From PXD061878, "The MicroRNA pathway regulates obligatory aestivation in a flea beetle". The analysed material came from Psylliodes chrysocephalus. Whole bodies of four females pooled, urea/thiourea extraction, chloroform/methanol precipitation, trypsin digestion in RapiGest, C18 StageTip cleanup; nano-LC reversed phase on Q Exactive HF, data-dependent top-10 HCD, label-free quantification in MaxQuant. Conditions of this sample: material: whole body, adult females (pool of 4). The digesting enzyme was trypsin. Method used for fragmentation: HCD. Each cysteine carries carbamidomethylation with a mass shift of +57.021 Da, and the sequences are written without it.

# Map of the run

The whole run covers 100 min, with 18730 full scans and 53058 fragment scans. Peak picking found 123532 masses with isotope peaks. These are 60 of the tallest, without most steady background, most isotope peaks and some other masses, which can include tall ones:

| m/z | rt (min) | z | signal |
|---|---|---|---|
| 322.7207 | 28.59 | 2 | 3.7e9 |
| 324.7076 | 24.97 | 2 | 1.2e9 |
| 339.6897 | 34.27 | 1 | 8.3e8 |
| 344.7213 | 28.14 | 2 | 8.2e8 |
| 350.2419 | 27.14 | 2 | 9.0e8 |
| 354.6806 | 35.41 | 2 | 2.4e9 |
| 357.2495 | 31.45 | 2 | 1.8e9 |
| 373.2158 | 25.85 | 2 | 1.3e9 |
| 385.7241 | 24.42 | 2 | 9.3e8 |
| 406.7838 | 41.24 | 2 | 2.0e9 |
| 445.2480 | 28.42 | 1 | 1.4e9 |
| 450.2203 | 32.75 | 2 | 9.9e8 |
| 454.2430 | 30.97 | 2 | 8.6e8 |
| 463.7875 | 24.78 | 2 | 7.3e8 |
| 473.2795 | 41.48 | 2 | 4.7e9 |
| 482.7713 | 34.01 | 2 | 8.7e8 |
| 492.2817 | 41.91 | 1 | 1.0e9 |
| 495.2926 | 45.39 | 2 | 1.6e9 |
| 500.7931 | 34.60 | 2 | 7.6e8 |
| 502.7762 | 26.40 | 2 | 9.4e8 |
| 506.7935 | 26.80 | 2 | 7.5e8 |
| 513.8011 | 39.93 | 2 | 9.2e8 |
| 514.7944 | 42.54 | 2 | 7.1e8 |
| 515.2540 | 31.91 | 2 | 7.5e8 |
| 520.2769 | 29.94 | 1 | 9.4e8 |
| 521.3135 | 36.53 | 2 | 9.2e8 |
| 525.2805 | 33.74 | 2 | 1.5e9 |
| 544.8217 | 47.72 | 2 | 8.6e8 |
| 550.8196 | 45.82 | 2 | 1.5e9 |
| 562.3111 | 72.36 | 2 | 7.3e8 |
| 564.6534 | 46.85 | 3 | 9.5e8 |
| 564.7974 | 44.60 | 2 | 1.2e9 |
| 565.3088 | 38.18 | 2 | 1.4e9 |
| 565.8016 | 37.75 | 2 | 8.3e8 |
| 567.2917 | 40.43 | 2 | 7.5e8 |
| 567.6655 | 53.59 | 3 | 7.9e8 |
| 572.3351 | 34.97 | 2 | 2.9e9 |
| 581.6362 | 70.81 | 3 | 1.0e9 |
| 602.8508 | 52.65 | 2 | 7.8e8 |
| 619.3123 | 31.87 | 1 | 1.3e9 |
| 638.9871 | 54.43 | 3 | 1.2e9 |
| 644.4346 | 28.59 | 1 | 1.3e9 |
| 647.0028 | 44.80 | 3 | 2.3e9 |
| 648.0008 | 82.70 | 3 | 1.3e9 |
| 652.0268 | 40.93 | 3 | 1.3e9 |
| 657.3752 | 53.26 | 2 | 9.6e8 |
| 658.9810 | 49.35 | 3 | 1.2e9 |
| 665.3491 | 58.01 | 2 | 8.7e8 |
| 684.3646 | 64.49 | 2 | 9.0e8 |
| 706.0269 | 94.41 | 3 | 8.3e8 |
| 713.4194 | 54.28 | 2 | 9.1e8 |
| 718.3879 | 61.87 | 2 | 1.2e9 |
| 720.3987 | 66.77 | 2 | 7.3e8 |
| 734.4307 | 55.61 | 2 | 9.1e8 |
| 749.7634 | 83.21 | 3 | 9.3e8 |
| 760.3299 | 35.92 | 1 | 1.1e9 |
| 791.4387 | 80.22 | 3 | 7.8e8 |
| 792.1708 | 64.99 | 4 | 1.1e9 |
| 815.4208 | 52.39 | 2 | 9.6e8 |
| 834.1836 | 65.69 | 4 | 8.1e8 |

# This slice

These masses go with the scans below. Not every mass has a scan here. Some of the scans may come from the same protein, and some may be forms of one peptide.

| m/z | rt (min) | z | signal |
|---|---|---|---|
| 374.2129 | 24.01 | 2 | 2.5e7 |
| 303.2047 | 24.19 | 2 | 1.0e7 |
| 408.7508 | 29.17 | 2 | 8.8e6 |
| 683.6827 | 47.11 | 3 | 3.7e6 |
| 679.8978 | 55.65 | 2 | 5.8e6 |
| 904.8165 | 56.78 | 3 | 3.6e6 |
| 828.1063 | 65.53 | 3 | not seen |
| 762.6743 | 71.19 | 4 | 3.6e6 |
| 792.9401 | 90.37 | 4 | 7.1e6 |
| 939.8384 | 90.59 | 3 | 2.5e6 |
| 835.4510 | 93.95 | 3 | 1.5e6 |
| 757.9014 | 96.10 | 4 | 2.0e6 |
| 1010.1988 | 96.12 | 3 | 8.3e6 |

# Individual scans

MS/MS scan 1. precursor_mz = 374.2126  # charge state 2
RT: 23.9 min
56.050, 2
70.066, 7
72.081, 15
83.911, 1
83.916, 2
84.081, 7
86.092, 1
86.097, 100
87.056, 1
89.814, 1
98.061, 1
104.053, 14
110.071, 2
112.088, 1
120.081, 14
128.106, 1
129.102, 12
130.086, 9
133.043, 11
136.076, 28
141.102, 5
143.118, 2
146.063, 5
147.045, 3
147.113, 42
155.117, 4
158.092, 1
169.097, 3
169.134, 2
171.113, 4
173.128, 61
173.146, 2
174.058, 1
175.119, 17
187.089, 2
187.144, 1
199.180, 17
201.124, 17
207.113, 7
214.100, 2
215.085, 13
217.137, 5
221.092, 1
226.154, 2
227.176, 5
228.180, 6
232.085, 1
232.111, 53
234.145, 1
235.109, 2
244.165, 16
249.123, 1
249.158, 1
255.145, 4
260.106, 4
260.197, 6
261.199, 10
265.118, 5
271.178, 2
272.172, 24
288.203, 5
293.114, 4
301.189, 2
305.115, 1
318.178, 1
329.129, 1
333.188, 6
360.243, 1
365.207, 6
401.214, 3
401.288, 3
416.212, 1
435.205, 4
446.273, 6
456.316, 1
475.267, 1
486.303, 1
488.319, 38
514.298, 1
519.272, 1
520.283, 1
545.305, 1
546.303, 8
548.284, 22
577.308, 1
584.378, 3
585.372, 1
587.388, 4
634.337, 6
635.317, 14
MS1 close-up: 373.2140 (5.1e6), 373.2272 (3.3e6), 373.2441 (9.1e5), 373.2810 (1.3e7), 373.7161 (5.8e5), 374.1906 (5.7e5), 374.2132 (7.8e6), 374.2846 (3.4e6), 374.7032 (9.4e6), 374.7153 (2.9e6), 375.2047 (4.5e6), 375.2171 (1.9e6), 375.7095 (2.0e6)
Interpreted peaks: 175.119 [y(1)], 333.188 [y(3)], 446.273 [y(4)], 577.308 [y(5)], 634.337 [y(6)], 171.113 [b(2)], 158.092 [y(1)-NH3], 143.118 [a(2)], 365.207 [prec-H2O²⁺], 86.097 [imm L/I], 104.053 [imm M], 112.088 [imm R-NH3]
Possible sequences: {"LGMLSAR": 0.95}
Source protein: 5-demethoxyubiquinone hydroxylase, mitochondrial (coq7, A0A9P0D5C0)

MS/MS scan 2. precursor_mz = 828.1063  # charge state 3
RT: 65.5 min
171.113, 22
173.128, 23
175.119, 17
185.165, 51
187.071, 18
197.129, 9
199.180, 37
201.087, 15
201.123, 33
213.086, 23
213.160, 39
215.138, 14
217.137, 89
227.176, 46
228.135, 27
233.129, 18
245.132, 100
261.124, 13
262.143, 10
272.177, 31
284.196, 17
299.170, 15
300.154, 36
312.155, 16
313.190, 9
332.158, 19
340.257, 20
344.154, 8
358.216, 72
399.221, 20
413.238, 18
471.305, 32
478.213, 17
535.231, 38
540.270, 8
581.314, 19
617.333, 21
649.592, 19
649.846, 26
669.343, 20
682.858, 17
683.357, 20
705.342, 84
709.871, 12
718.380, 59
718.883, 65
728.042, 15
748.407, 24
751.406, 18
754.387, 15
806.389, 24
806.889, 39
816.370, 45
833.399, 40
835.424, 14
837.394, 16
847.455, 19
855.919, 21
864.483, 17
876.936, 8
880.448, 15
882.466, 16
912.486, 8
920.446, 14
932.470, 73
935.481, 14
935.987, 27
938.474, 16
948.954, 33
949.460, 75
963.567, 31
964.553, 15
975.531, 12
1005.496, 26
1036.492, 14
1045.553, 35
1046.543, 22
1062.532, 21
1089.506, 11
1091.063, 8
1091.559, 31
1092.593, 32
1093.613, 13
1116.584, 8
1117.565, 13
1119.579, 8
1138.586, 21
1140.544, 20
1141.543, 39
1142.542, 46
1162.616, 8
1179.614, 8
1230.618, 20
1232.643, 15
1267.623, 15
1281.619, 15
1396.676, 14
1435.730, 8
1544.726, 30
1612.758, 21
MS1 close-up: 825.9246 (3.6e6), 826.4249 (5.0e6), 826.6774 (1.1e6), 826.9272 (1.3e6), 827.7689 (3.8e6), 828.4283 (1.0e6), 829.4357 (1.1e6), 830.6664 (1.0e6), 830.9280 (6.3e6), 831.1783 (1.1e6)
Interpreted peaks: 262.143 [y(2)], 478.213 [y(4)], 535.231 [y(5)], 705.342 [y(7)], 833.399 [y(8)], 932.470 [y(9)], 1045.553 [y(10)], 1116.584 [y(11)], 1230.618 [y(12)], 213.160 [b(2)], 284.196 [b(3)], 751.406 [b(8)], 864.483 [b(9)], 963.567 [b(10)], 1092.593 [b(11)], 1179.614 [b(12)], 682.858 [b(14)²⁺], 1435.730 [b(15)], 718.380 [b(15)²⁺], 816.370 [y(8)-NH3], 581.314 [b(12)-H2O²⁺], 1232.643 [b(13)-H2O], 709.871 [b(15)-NH3²⁺], 185.165 [a(2)], 228.135 [internal GLG], 299.170 [internal NAL], 344.154 [internal SANA], 683.357 [b(14)²⁺ isotope], 718.883 [b(15)²⁺ isotope]
Possible sequences: {"LVAAATHSLVESANALVQGLGSEDK isolated at M+2": 0.99}
Source protein: Talin-2 (PSYICH_LOCUS14856, A0A9P0D632)

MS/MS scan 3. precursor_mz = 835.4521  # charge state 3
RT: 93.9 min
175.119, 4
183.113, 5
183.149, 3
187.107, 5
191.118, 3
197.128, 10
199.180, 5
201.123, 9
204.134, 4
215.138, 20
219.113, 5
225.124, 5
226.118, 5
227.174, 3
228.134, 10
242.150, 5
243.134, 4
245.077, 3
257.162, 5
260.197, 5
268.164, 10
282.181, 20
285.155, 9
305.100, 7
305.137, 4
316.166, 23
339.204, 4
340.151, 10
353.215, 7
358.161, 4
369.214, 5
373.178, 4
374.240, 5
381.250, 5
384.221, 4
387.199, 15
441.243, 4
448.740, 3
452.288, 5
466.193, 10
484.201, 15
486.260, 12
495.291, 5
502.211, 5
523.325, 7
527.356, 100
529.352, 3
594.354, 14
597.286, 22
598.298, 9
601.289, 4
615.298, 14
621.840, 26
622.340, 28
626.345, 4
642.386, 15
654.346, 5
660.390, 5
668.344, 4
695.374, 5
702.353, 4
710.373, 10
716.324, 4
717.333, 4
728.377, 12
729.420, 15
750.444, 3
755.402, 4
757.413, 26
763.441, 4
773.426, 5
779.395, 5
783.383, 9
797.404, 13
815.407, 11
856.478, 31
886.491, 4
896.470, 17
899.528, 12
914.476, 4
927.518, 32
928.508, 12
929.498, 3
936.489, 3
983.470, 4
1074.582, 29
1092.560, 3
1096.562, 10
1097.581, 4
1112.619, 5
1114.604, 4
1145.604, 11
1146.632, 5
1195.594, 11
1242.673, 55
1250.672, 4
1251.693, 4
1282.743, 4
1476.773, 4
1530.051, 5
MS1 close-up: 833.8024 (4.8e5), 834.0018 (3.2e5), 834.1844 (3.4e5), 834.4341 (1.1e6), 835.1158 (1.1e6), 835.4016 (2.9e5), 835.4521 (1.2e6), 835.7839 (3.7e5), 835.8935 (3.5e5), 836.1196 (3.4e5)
Interpreted peaks: 260.197 [y(2)], 527.356 [y(5)], 642.386 [y(6)], 757.413 [y(7)], 856.478 [y(8)], 927.518 [y(9)], 1074.582 [y(10)], 1242.673 [y(12)], 621.840 [y(12)²⁺], 695.374 [y(13)²⁺], 1476.773 [y(14)], 243.134 [b(2)], 358.161 [b(3)], 502.211 [b(5)], 615.298 [b(6)], 728.377 [b(7)], 815.407 [b(8)], 914.476 [b(9)], 1114.604 [b(11)], 225.124 [b(2)-H2O], 340.151 [b(3)-H2O], 484.201 [b(5)-H2O], 597.286 [b(6)-H2O], 710.373 [b(7)-H2O], 797.404 [b(8)-H2O], 896.470 [b(9)-H2O], 215.138 [a(2)], 886.491 [a(9)], 183.113 [internal LS-H2O], 187.107 [internal SV], 191.118 [internal AF-CO], 199.180 [internal LL-CO], 201.123 [internal LS], 219.113 [internal AF], 227.174 [internal LL], 268.164 [internal PGL], 316.166 [internal FPA], 381.250 [internal PGLI], 622.340 [y(12)²⁺ isotope]
Possible sequences: {"EIDSGLLSVISFPAFAVDDPGLIK isolated at M+1": 0.99}
Source protein: Phosphorylase b kinase regulatory subunit (PSYICH_LOCUS5691, A0A9P0CV40)

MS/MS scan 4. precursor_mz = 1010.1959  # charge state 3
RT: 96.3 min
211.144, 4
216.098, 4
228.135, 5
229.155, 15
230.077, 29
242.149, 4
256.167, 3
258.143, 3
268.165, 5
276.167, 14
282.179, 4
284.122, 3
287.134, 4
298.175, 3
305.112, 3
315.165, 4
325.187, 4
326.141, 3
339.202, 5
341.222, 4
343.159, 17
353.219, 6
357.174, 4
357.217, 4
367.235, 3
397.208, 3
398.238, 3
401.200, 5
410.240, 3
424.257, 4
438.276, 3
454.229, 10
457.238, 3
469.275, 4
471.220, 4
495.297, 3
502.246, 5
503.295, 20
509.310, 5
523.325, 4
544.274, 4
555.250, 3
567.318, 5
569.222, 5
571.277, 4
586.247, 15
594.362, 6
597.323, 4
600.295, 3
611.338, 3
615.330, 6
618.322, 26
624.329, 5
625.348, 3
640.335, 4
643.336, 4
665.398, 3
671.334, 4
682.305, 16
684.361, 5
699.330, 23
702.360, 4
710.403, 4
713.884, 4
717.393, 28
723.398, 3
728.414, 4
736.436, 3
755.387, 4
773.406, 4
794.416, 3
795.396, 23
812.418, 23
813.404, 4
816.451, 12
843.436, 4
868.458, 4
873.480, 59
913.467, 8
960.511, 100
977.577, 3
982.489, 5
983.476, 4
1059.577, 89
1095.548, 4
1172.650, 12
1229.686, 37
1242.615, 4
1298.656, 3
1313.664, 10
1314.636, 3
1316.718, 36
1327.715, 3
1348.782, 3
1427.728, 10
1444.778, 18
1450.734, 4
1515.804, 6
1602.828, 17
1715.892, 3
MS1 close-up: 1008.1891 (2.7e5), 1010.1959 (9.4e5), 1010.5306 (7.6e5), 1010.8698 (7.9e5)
Interpreted peaks: 276.167 [y(2)], 503.295 [y(4)], 618.322 [y(5)], 717.393 [y(6)], 816.451 [y(7)], 873.480 [y(8)], 960.511 [y(9)], 1059.577 [y(10)], 1172.650 [y(11)], 1229.686 [y(12)], 1316.718 [y(13)], 1444.778 [y(14)], 1515.804 [y(15)], 1602.828 [y(16)], 230.077 [b(2)], 343.159 [b(3)], 471.220 [b(4)], 586.247 [b(5)], 699.330 [b(6)], 812.418 [b(7)], 913.467 [b(8)], 1242.615 [b(11)], 1313.664 [b(12)], 1427.728 [y(14)-NH3], 713.884 [y(14)-H2O²⁺], 569.222 [b(5)-NH3], 682.305 [b(6)-NH3], 794.416 [b(7)-H2O], 795.396 [b(7)-NH3], 982.489 [b(9)-H2O], 983.476 [b(9)-NH3], 315.165 [a(3)], 671.334 [a(6)], 216.098 [internal QS], 228.135 [internal NL], 242.149 [internal LQ], 256.167 [internal GVV], 258.143 [internal SGI], 287.134 [internal SAQ], 357.174 [internal LQD], 401.200 [internal SLEA]
Possible sequences: {"DNLQDLITSLEAISAQSGIVSGVVDNLTR": 0.99}
Source protein: Talin-2 (PSYICH_LOCUS14856, A0A9P0D632)

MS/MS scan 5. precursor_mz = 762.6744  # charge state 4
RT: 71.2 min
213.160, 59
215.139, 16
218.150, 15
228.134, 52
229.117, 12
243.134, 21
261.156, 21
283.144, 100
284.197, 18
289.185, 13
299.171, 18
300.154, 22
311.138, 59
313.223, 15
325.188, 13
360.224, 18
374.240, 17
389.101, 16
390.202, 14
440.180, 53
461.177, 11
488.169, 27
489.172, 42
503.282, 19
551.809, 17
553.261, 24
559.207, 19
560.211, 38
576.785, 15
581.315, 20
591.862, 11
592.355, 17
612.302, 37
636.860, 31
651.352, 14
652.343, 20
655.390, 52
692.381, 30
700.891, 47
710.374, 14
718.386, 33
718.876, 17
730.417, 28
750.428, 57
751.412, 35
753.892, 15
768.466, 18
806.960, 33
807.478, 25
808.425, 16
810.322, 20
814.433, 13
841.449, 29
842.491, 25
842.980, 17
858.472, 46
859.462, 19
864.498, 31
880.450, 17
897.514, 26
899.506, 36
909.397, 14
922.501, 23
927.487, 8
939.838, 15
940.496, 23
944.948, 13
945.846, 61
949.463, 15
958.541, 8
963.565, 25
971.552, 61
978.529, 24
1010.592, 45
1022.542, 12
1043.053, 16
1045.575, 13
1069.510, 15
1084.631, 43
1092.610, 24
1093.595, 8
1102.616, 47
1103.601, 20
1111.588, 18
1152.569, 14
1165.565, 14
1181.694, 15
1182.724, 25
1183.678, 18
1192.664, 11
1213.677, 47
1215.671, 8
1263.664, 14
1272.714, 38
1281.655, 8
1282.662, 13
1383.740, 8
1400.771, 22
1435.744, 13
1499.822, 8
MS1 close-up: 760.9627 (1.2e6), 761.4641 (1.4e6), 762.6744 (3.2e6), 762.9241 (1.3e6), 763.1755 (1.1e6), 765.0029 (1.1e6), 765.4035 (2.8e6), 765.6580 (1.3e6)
Interpreted peaks: 218.150 [y(2)], 289.185 [y(3)], 360.224 [y(4)], 958.541 [y(9)], 1045.575 [y(10)], 1102.616 [y(11)], 551.809 [y(11)²⁺], 1215.671 [y(12)], 1272.714 [y(13)], 636.860 [y(13)²⁺], 1400.771 [y(14)], 700.891 [y(14)²⁺], 1499.822 [y(15)], 750.428 [y(15)²⁺], 806.960 [y(16)²⁺], 842.491 [y(17)²⁺], 899.506 [y(18)²⁺], 978.529 [y(20)²⁺], 1043.053 [y(21)²⁺], 1192.664 [y(24)²⁺], 945.846 [y(29)³⁺], 213.160 [b(2)], 284.197 [b(3)], 751.412 [b(8)], 864.498 [b(9)], 963.565 [b(10)], 1092.610 [b(11)], 1435.744 [b(15)], 718.386 [b(15)²⁺], 1383.740 [y(14)-NH3], 692.381 [y(14)-NH3²⁺], 581.315 [b(12)-H2O²⁺], 228.134 [internal GLG], 299.171 [internal NAL]
Possible sequences: {"LVAAATHSLVESANALVQGLGSEDKLIAAAK": 0.99}
Source protein: Talin-2 (PSYICH_LOCUS14856, A0A9P0D632)

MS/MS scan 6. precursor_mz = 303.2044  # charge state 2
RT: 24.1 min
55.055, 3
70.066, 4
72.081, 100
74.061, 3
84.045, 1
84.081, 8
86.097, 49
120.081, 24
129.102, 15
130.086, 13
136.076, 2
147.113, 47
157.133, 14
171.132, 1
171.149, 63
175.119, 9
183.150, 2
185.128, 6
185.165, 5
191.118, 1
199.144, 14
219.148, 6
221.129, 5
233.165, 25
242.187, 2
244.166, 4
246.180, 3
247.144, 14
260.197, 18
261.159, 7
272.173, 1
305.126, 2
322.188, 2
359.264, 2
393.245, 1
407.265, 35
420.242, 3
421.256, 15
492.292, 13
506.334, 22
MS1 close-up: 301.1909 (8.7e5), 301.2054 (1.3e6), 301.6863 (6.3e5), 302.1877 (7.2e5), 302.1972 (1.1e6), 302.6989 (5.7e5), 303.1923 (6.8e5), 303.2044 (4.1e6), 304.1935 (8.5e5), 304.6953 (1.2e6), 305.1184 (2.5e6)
Interpreted peaks: none made
Possible sequences: no peptide assigned

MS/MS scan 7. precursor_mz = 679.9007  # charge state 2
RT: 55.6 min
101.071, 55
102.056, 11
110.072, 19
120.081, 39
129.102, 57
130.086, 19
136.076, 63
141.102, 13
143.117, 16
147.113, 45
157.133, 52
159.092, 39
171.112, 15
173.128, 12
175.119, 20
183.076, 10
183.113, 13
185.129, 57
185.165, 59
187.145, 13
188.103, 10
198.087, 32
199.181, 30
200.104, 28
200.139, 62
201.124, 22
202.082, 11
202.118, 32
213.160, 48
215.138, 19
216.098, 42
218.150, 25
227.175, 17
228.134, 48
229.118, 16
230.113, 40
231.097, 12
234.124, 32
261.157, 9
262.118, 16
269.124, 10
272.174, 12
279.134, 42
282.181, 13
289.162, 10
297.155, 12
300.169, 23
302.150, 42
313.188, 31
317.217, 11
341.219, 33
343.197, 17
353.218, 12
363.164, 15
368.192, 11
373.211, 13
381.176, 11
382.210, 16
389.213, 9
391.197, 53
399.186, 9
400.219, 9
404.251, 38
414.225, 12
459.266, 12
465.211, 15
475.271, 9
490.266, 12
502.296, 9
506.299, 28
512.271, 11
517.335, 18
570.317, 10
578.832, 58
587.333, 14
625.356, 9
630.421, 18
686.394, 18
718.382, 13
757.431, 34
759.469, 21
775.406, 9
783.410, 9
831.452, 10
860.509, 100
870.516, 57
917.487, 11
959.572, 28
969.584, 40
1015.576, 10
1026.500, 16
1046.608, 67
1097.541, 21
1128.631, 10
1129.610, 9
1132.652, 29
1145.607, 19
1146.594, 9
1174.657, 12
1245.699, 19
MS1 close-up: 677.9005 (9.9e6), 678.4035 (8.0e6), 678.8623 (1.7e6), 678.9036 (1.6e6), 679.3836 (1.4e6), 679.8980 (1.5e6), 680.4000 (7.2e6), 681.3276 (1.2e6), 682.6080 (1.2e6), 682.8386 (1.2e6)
Interpreted peaks: 147.113 [y(1)], 218.150 [y(2)], 317.217 [y(3)], 404.251 [y(4)], 517.335 [y(5)], 630.421 [y(6)], 759.469 [y(7)], 860.509 [y(8)], 959.572 [y(9)], 1046.608 [y(10)], 1245.699 [y(12)], 185.129 [b(2)], 313.188 [b(3)], 400.219 [b(4)], 129.102 [y(1)-H2O], 130.086 [y(1)-NH3], 200.139 [y(2)-H2O], 201.124 [y(2)-NH3], 578.832 [y(11)-H2O²⁺], 382.210 [b(4)-H2O], 157.133 [a(2)], 101.071 [imm Q], 102.056 [imm E]
Possible sequences: {"IAQSVTELLSVAK": 0.99}
Source protein: Talin-2 (PSYICH_LOCUS14856, A0A9P0D632)

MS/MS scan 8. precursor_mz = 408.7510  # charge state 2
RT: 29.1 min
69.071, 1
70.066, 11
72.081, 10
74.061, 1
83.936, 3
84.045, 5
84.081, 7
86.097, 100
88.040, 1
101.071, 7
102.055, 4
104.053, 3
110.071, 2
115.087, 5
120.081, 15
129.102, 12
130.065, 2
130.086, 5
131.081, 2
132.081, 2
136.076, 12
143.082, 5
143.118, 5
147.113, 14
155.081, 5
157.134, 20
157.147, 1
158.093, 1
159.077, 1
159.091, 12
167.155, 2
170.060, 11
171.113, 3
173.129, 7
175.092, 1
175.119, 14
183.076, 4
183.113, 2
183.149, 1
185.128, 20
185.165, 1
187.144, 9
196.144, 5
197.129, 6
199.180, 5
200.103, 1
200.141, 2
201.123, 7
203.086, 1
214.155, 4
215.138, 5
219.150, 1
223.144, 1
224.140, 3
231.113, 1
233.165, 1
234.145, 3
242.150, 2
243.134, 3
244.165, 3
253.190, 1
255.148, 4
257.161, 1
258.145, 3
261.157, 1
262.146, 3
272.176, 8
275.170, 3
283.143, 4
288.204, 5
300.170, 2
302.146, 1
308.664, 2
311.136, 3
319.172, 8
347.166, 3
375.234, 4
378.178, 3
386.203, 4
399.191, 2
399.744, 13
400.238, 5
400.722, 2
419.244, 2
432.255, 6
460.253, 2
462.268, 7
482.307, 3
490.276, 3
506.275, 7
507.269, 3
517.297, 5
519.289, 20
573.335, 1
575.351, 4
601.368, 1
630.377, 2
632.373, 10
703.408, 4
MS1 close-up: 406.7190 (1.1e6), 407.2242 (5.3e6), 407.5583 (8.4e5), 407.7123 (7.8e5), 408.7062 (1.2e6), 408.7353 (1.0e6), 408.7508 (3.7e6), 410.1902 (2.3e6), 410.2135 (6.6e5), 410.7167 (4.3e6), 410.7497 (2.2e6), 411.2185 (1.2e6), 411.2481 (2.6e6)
Interpreted peaks: 175.119 [y(1)], 319.172 [y(3)], 432.255 [y(4)], 519.289 [y(5)], 632.373 [y(6)], 703.408 [y(7)], 185.128 [b(2)], 158.093 [y(1)-NH3], 302.146 [y(3)-NH3], 157.134 [a(2)], 399.744 [prec-H2O²⁺], 400.238 [prec-NH3²⁺], 258.145 [internal SIG], 86.097 [imm L/I]
Possible sequences: {"LAISIGSR": 0.99}
Source protein: 5-demethoxyubiquinone hydroxylase, mitochondrial (coq7, A0A9P0D5C0)

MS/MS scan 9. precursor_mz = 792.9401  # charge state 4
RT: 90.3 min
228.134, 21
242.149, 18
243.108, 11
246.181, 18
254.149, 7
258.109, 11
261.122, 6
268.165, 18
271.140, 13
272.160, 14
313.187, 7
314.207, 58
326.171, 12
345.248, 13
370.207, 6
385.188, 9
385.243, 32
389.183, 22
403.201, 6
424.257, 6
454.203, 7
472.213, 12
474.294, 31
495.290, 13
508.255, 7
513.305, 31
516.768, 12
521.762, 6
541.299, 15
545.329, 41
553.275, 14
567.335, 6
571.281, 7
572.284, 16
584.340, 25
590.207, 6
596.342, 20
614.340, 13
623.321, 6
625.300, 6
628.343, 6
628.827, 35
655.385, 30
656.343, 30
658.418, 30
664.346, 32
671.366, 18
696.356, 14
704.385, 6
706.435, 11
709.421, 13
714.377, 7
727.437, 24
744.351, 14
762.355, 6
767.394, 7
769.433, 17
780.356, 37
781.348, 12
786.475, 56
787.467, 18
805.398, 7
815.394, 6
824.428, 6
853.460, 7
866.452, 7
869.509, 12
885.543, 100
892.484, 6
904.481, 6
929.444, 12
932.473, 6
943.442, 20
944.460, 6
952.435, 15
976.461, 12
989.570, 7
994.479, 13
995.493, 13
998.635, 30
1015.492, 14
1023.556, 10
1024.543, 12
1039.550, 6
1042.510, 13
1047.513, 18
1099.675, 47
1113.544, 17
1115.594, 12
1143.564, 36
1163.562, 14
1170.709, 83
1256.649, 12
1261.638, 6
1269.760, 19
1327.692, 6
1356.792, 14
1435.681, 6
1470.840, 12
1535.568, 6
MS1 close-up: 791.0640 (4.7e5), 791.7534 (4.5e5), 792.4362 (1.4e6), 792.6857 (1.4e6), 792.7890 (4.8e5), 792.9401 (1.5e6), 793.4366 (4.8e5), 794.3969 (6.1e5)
Interpreted peaks: 246.181 [y(2)], 345.248 [y(3)], 474.294 [y(4)], 545.329 [y(5)], 658.418 [y(6)], 786.475 [y(7)], 885.543 [y(8)], 998.635 [y(9)], 1099.675 [y(10)], 1170.709 [y(11)], 1269.760 [y(12)], 1356.792 [y(13)], 1470.840 [y(14)], 314.207 [b(3)], 385.243 [b(4)], 513.305 [b(6)], 584.340 [b(7)], 671.366 [b(8)], 1015.492 [b(11)], 1143.564 [b(12)], 1256.649 [b(13)], 1327.692 [b(14)], 769.433 [y(7)-NH3], 424.257 [b(5)-H2O], 495.290 [b(6)-H2O], 228.134 [internal VQ], 242.149 [internal QL], 243.108 [internal QN], 254.149 [internal VAT-H2O], 258.109 [internal QE], 271.140 [internal AAQ], 272.160 [internal VAT], 313.187 [internal QLA], 370.207 [internal VAAQ]
Possible sequences: {"TLVAGAASSQEQLAVAAQNSVATIVQLAEVVK isolated at M+2": 0.98}
Source protein: Talin-2 (PSYICH_LOCUS14856, A0A9P0D632)

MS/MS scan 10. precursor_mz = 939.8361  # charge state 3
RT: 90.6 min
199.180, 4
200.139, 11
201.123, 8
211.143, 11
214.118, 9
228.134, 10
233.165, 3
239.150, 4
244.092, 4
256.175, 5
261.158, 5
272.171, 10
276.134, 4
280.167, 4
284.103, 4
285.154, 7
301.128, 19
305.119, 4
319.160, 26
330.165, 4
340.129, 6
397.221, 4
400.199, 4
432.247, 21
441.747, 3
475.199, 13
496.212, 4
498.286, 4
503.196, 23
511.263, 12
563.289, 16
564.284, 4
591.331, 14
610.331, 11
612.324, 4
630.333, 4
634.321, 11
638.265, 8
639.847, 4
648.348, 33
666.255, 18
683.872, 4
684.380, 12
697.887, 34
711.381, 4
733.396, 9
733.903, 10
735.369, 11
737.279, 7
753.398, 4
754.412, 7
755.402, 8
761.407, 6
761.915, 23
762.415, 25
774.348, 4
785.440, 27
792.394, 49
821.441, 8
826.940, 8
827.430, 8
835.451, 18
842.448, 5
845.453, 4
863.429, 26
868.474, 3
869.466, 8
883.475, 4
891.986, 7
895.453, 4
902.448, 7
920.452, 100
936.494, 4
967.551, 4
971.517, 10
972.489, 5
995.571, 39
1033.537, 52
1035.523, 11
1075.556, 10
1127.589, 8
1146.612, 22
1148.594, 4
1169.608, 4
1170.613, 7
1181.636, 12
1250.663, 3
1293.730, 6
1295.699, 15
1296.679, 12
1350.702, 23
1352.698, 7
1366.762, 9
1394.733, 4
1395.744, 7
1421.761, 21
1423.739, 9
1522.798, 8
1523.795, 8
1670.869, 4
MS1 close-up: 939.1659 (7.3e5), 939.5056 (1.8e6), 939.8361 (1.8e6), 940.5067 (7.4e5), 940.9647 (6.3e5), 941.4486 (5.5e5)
Interpreted peaks: 319.160 [y(3)], 432.247 [y(4)], 563.289 [y(5)], 634.321 [y(6)], 735.369 [y(7)], 792.394 [y(8)], 863.429 [y(9)], 920.452 [y(10)], 1033.537 [y(11)], 1146.612 [y(12)], 1350.702 [y(14)], 1421.761 [y(15)], 711.381 [y(15)²⁺], 256.175 [b(2)], 684.380 [b(6)], 785.440 [b(7)], 441.747 [b(8)²⁺], 995.571 [b(9)], 498.286 [b(9)²⁺], 1181.636 [b(10)], 591.331 [b(10)²⁺], 1295.699 [b(11)], 648.348 [b(11)²⁺], 697.887 [b(12)²⁺], 733.396 [b(13)²⁺], 1522.798 [b(14)], 761.915 [b(14)²⁺], 835.451 [b(15)²⁺], 891.986 [b(16)²⁺], 902.448 [y(10)-H2O], 239.150 [b(2)-NH3], 639.847 [b(11)-NH3²⁺], 753.398 [b(14)-NH3²⁺], 826.940 [b(15)-NH3²⁺], 883.475 [b(16)-NH3²⁺], 201.123 [internal TV], 211.143 [internal PI], 214.118 [internal NV], 228.134 [internal VAG], 233.165 [internal FL-CO], 261.158 [internal FL], 276.134 [internal AGF], 285.154 [internal NVA], 301.128 [internal WN], 397.221 [internal PIW], 400.199 [internal WNV], 511.263 [internal PIWN], 610.331 [internal PIWNV], 733.903 [b(13)²⁺ isotope], 762.415 [b(14)²⁺ isotope], 1523.795 [b(14) isotope]
Possible sequences: {"VRPTVMTPIWNVAGFLLGAGTAMLGDK isolated at M+2": 0.98}
Source protein: 5-demethoxyubiquinone hydroxylase, mitochondrial (coq7, A0A9P0D5C0)

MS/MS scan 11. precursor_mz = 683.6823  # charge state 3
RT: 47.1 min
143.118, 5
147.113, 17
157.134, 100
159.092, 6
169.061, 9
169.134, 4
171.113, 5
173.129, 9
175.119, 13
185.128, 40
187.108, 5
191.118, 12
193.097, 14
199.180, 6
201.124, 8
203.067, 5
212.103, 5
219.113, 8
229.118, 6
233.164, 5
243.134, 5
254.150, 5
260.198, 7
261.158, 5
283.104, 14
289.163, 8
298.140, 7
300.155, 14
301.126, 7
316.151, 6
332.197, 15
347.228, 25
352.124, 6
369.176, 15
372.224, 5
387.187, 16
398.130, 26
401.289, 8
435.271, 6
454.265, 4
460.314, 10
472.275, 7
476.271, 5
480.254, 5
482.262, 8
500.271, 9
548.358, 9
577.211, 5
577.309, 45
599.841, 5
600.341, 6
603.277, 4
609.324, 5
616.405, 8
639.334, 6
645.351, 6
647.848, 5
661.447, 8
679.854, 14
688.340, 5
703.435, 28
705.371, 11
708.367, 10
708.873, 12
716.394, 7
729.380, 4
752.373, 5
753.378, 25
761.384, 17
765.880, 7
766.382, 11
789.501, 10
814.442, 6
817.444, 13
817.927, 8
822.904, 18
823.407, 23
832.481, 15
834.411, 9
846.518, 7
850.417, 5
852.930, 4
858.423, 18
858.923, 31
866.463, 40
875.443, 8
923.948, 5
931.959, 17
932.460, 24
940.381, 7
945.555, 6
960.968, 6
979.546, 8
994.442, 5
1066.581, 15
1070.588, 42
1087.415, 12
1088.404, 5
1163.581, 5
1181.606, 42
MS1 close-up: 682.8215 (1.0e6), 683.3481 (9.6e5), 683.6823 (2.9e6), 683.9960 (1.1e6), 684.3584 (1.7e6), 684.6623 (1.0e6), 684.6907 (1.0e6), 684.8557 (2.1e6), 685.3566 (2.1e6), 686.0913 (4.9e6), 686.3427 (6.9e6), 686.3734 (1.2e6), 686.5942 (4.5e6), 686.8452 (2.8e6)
Interpreted peaks: 175.119 [y(1)], 401.289 [y(3)], 645.351 [y(5)], 716.394 [y(6)], 817.444 [y(7)], 1070.588 [y(10)], 599.841 [y(11)²⁺], 679.854 [y(12)²⁺], 708.367 [y(13)²⁺], 765.880 [y(14)²⁺], 822.904 [y(15)²⁺], 858.423 [y(16)²⁺], 931.959 [y(17)²⁺], 185.128 [b(2)], 332.197 [b(3)], 157.134 [a(2)], 254.150 [internal PGV], 600.341 [y(11)²⁺ isotope], 708.873 [y(13)²⁺ isotope], 766.382 [y(14)²⁺ isotope], 823.407 [y(15)²⁺ isotope], 858.923 [y(16)²⁺ isotope], 932.460 [y(17)²⁺ isotope]
Possible sequences: {"ALFANDGCKPGVTAEDLIR isolated at M+2": 0.99}
Source protein: Talin-2 (PSYICH_LOCUS14856, A0A9P0D632)

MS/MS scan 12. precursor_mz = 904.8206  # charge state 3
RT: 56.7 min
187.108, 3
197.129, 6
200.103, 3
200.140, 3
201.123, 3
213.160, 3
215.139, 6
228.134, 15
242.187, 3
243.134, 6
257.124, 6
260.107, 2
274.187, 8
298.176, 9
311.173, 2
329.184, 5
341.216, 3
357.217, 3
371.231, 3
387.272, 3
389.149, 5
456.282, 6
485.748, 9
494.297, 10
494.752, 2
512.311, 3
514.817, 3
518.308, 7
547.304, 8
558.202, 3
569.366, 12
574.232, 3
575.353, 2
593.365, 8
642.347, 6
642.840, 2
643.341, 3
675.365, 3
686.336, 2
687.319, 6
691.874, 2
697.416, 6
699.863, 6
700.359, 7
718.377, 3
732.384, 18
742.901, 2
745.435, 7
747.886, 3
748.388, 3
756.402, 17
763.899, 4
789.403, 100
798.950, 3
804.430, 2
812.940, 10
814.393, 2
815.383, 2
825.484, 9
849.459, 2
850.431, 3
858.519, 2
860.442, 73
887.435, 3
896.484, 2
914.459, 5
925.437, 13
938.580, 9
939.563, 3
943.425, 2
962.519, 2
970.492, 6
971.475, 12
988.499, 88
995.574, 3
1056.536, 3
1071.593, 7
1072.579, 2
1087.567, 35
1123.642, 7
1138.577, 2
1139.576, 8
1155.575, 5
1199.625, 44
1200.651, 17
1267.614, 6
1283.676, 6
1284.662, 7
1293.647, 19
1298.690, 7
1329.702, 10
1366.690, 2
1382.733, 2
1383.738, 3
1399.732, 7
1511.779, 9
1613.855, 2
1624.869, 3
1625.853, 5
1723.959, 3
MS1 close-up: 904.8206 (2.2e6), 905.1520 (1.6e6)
Interpreted peaks: 274.187 [y(2)], 387.272 [y(3)], 547.304 [y(4)], 675.365 [y(5)], 732.384 [y(6)], 789.403 [y(7)], 860.442 [y(8)], 988.499 [y(9)], 494.752 [y(9)²⁺], 1087.567 [y(10)], 1200.651 [y(11)], 1329.702 [y(12)], 887.435 [y(17)²⁺], 242.187 [b(2)], 371.231 [b(3)], 569.366 [b(5)], 697.416 [b(6)], 825.484 [b(7)], 938.580 [b(8)], 995.574 [b(9)], 1123.642 [b(11)], 1283.676 [b(12)], 642.347 [b(12)²⁺], 1382.733 [b(13)], 691.874 [b(13)²⁺], 1511.779 [b(14)], 756.402 [b(14)²⁺], 1624.869 [b(15)], 812.940 [b(15)²⁺], 1723.959 [b(16)], 971.475 [y(9)-NH3], 850.431 [y(16)-NH3²⁺], 747.886 [b(14)-NH3²⁺], 804.430 [b(15)-NH3²⁺], 200.103 [internal QA], 200.140 [internal VQ-CO], 213.160 [internal LV], 215.139 [internal EL-CO], 228.134 [internal VQ], 243.134 [internal EL], 257.124 [internal QQ], 260.107 [internal CV], 341.216 [internal LVQ], 389.149 [internal CVE], 456.282 [internal KEVV], 748.388 [b(14)-NH3²⁺ isotope], 1383.738 [b(13) isotope]
Possible sequences: {"LKEVVQQLGGACVELVQAGGQCLVR isolated at M+1": 0.99}
Source protein: Talin-2 (PSYICH_LOCUS14856, A0A9P0D632)

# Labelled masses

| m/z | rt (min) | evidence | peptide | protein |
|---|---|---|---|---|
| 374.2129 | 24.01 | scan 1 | LGMLSAR | coq7 |
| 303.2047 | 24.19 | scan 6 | unlabelled | - |
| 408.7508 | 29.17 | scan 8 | LAISIGSR | coq7 |
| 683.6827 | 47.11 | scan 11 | ALFANDGCKPGVTAEDLIR isolated at M+2 | Talin-2 (A0A9P0D632) |
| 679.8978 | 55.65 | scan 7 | IAQSVTELLSVAK | Talin-2 (A0A9P0D632) |
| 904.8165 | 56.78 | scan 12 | LKEVVQQLGGACVELVQAGGQCLVR isolated at M+1 | Talin-2 (A0A9P0D632) |
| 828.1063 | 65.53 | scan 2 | LVAAATHSLVESANALVQGLGSEDK isolated at M+2 | Talin-2 (A0A9P0D632) |
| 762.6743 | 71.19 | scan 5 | LVAAATHSLVESANALVQGLGSEDKLIAAAK | Talin-2 (A0A9P0D632) |
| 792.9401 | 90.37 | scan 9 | TLVAGAASSQEQLAVAAQNSVATIVQLAEVVK isolated at M+2 | Talin-2 (A0A9P0D632) |
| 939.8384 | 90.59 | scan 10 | VRPTVMTPIWNVAGFLLGAGTAMLGDK isolated at M+2 | coq7 |
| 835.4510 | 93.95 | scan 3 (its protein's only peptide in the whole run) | EIDSGLLSVISFPAFAVDDPGLIK isolated at M+1 | Phosphorylase b kinase regulatory subunit (A0A9P0CV40) (rests on one peptide) |
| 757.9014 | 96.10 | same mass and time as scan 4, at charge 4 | DNLQDLITSLEAISAQSGIVSGVVDNLTR | Talin-2 (A0A9P0D632) |
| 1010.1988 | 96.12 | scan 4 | DNLQDLITSLEAISAQSGIVSGVVDNLTR | Talin-2 (A0A9P0D632) |

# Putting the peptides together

- Scans 1, 8 and 10: 3 peptides of 5-demethoxyubiquinone hydroxylase, mitochondrial (coq7, A0A9P0D5C0). These scans cover residues 147-153, 197-204 and 391-417 of its 501 residues.
- Scans 2, 4, 5, 7, 9, 11 and 12: 7 peptides of Talin-2 (PSYICH_LOCUS14856, A0A9P0D632). These scans cover residues 1819-1847, 1934-1958, 2050-2081, 2177-2195, 2292-2304 and 2417-2447 of its 2836 residues.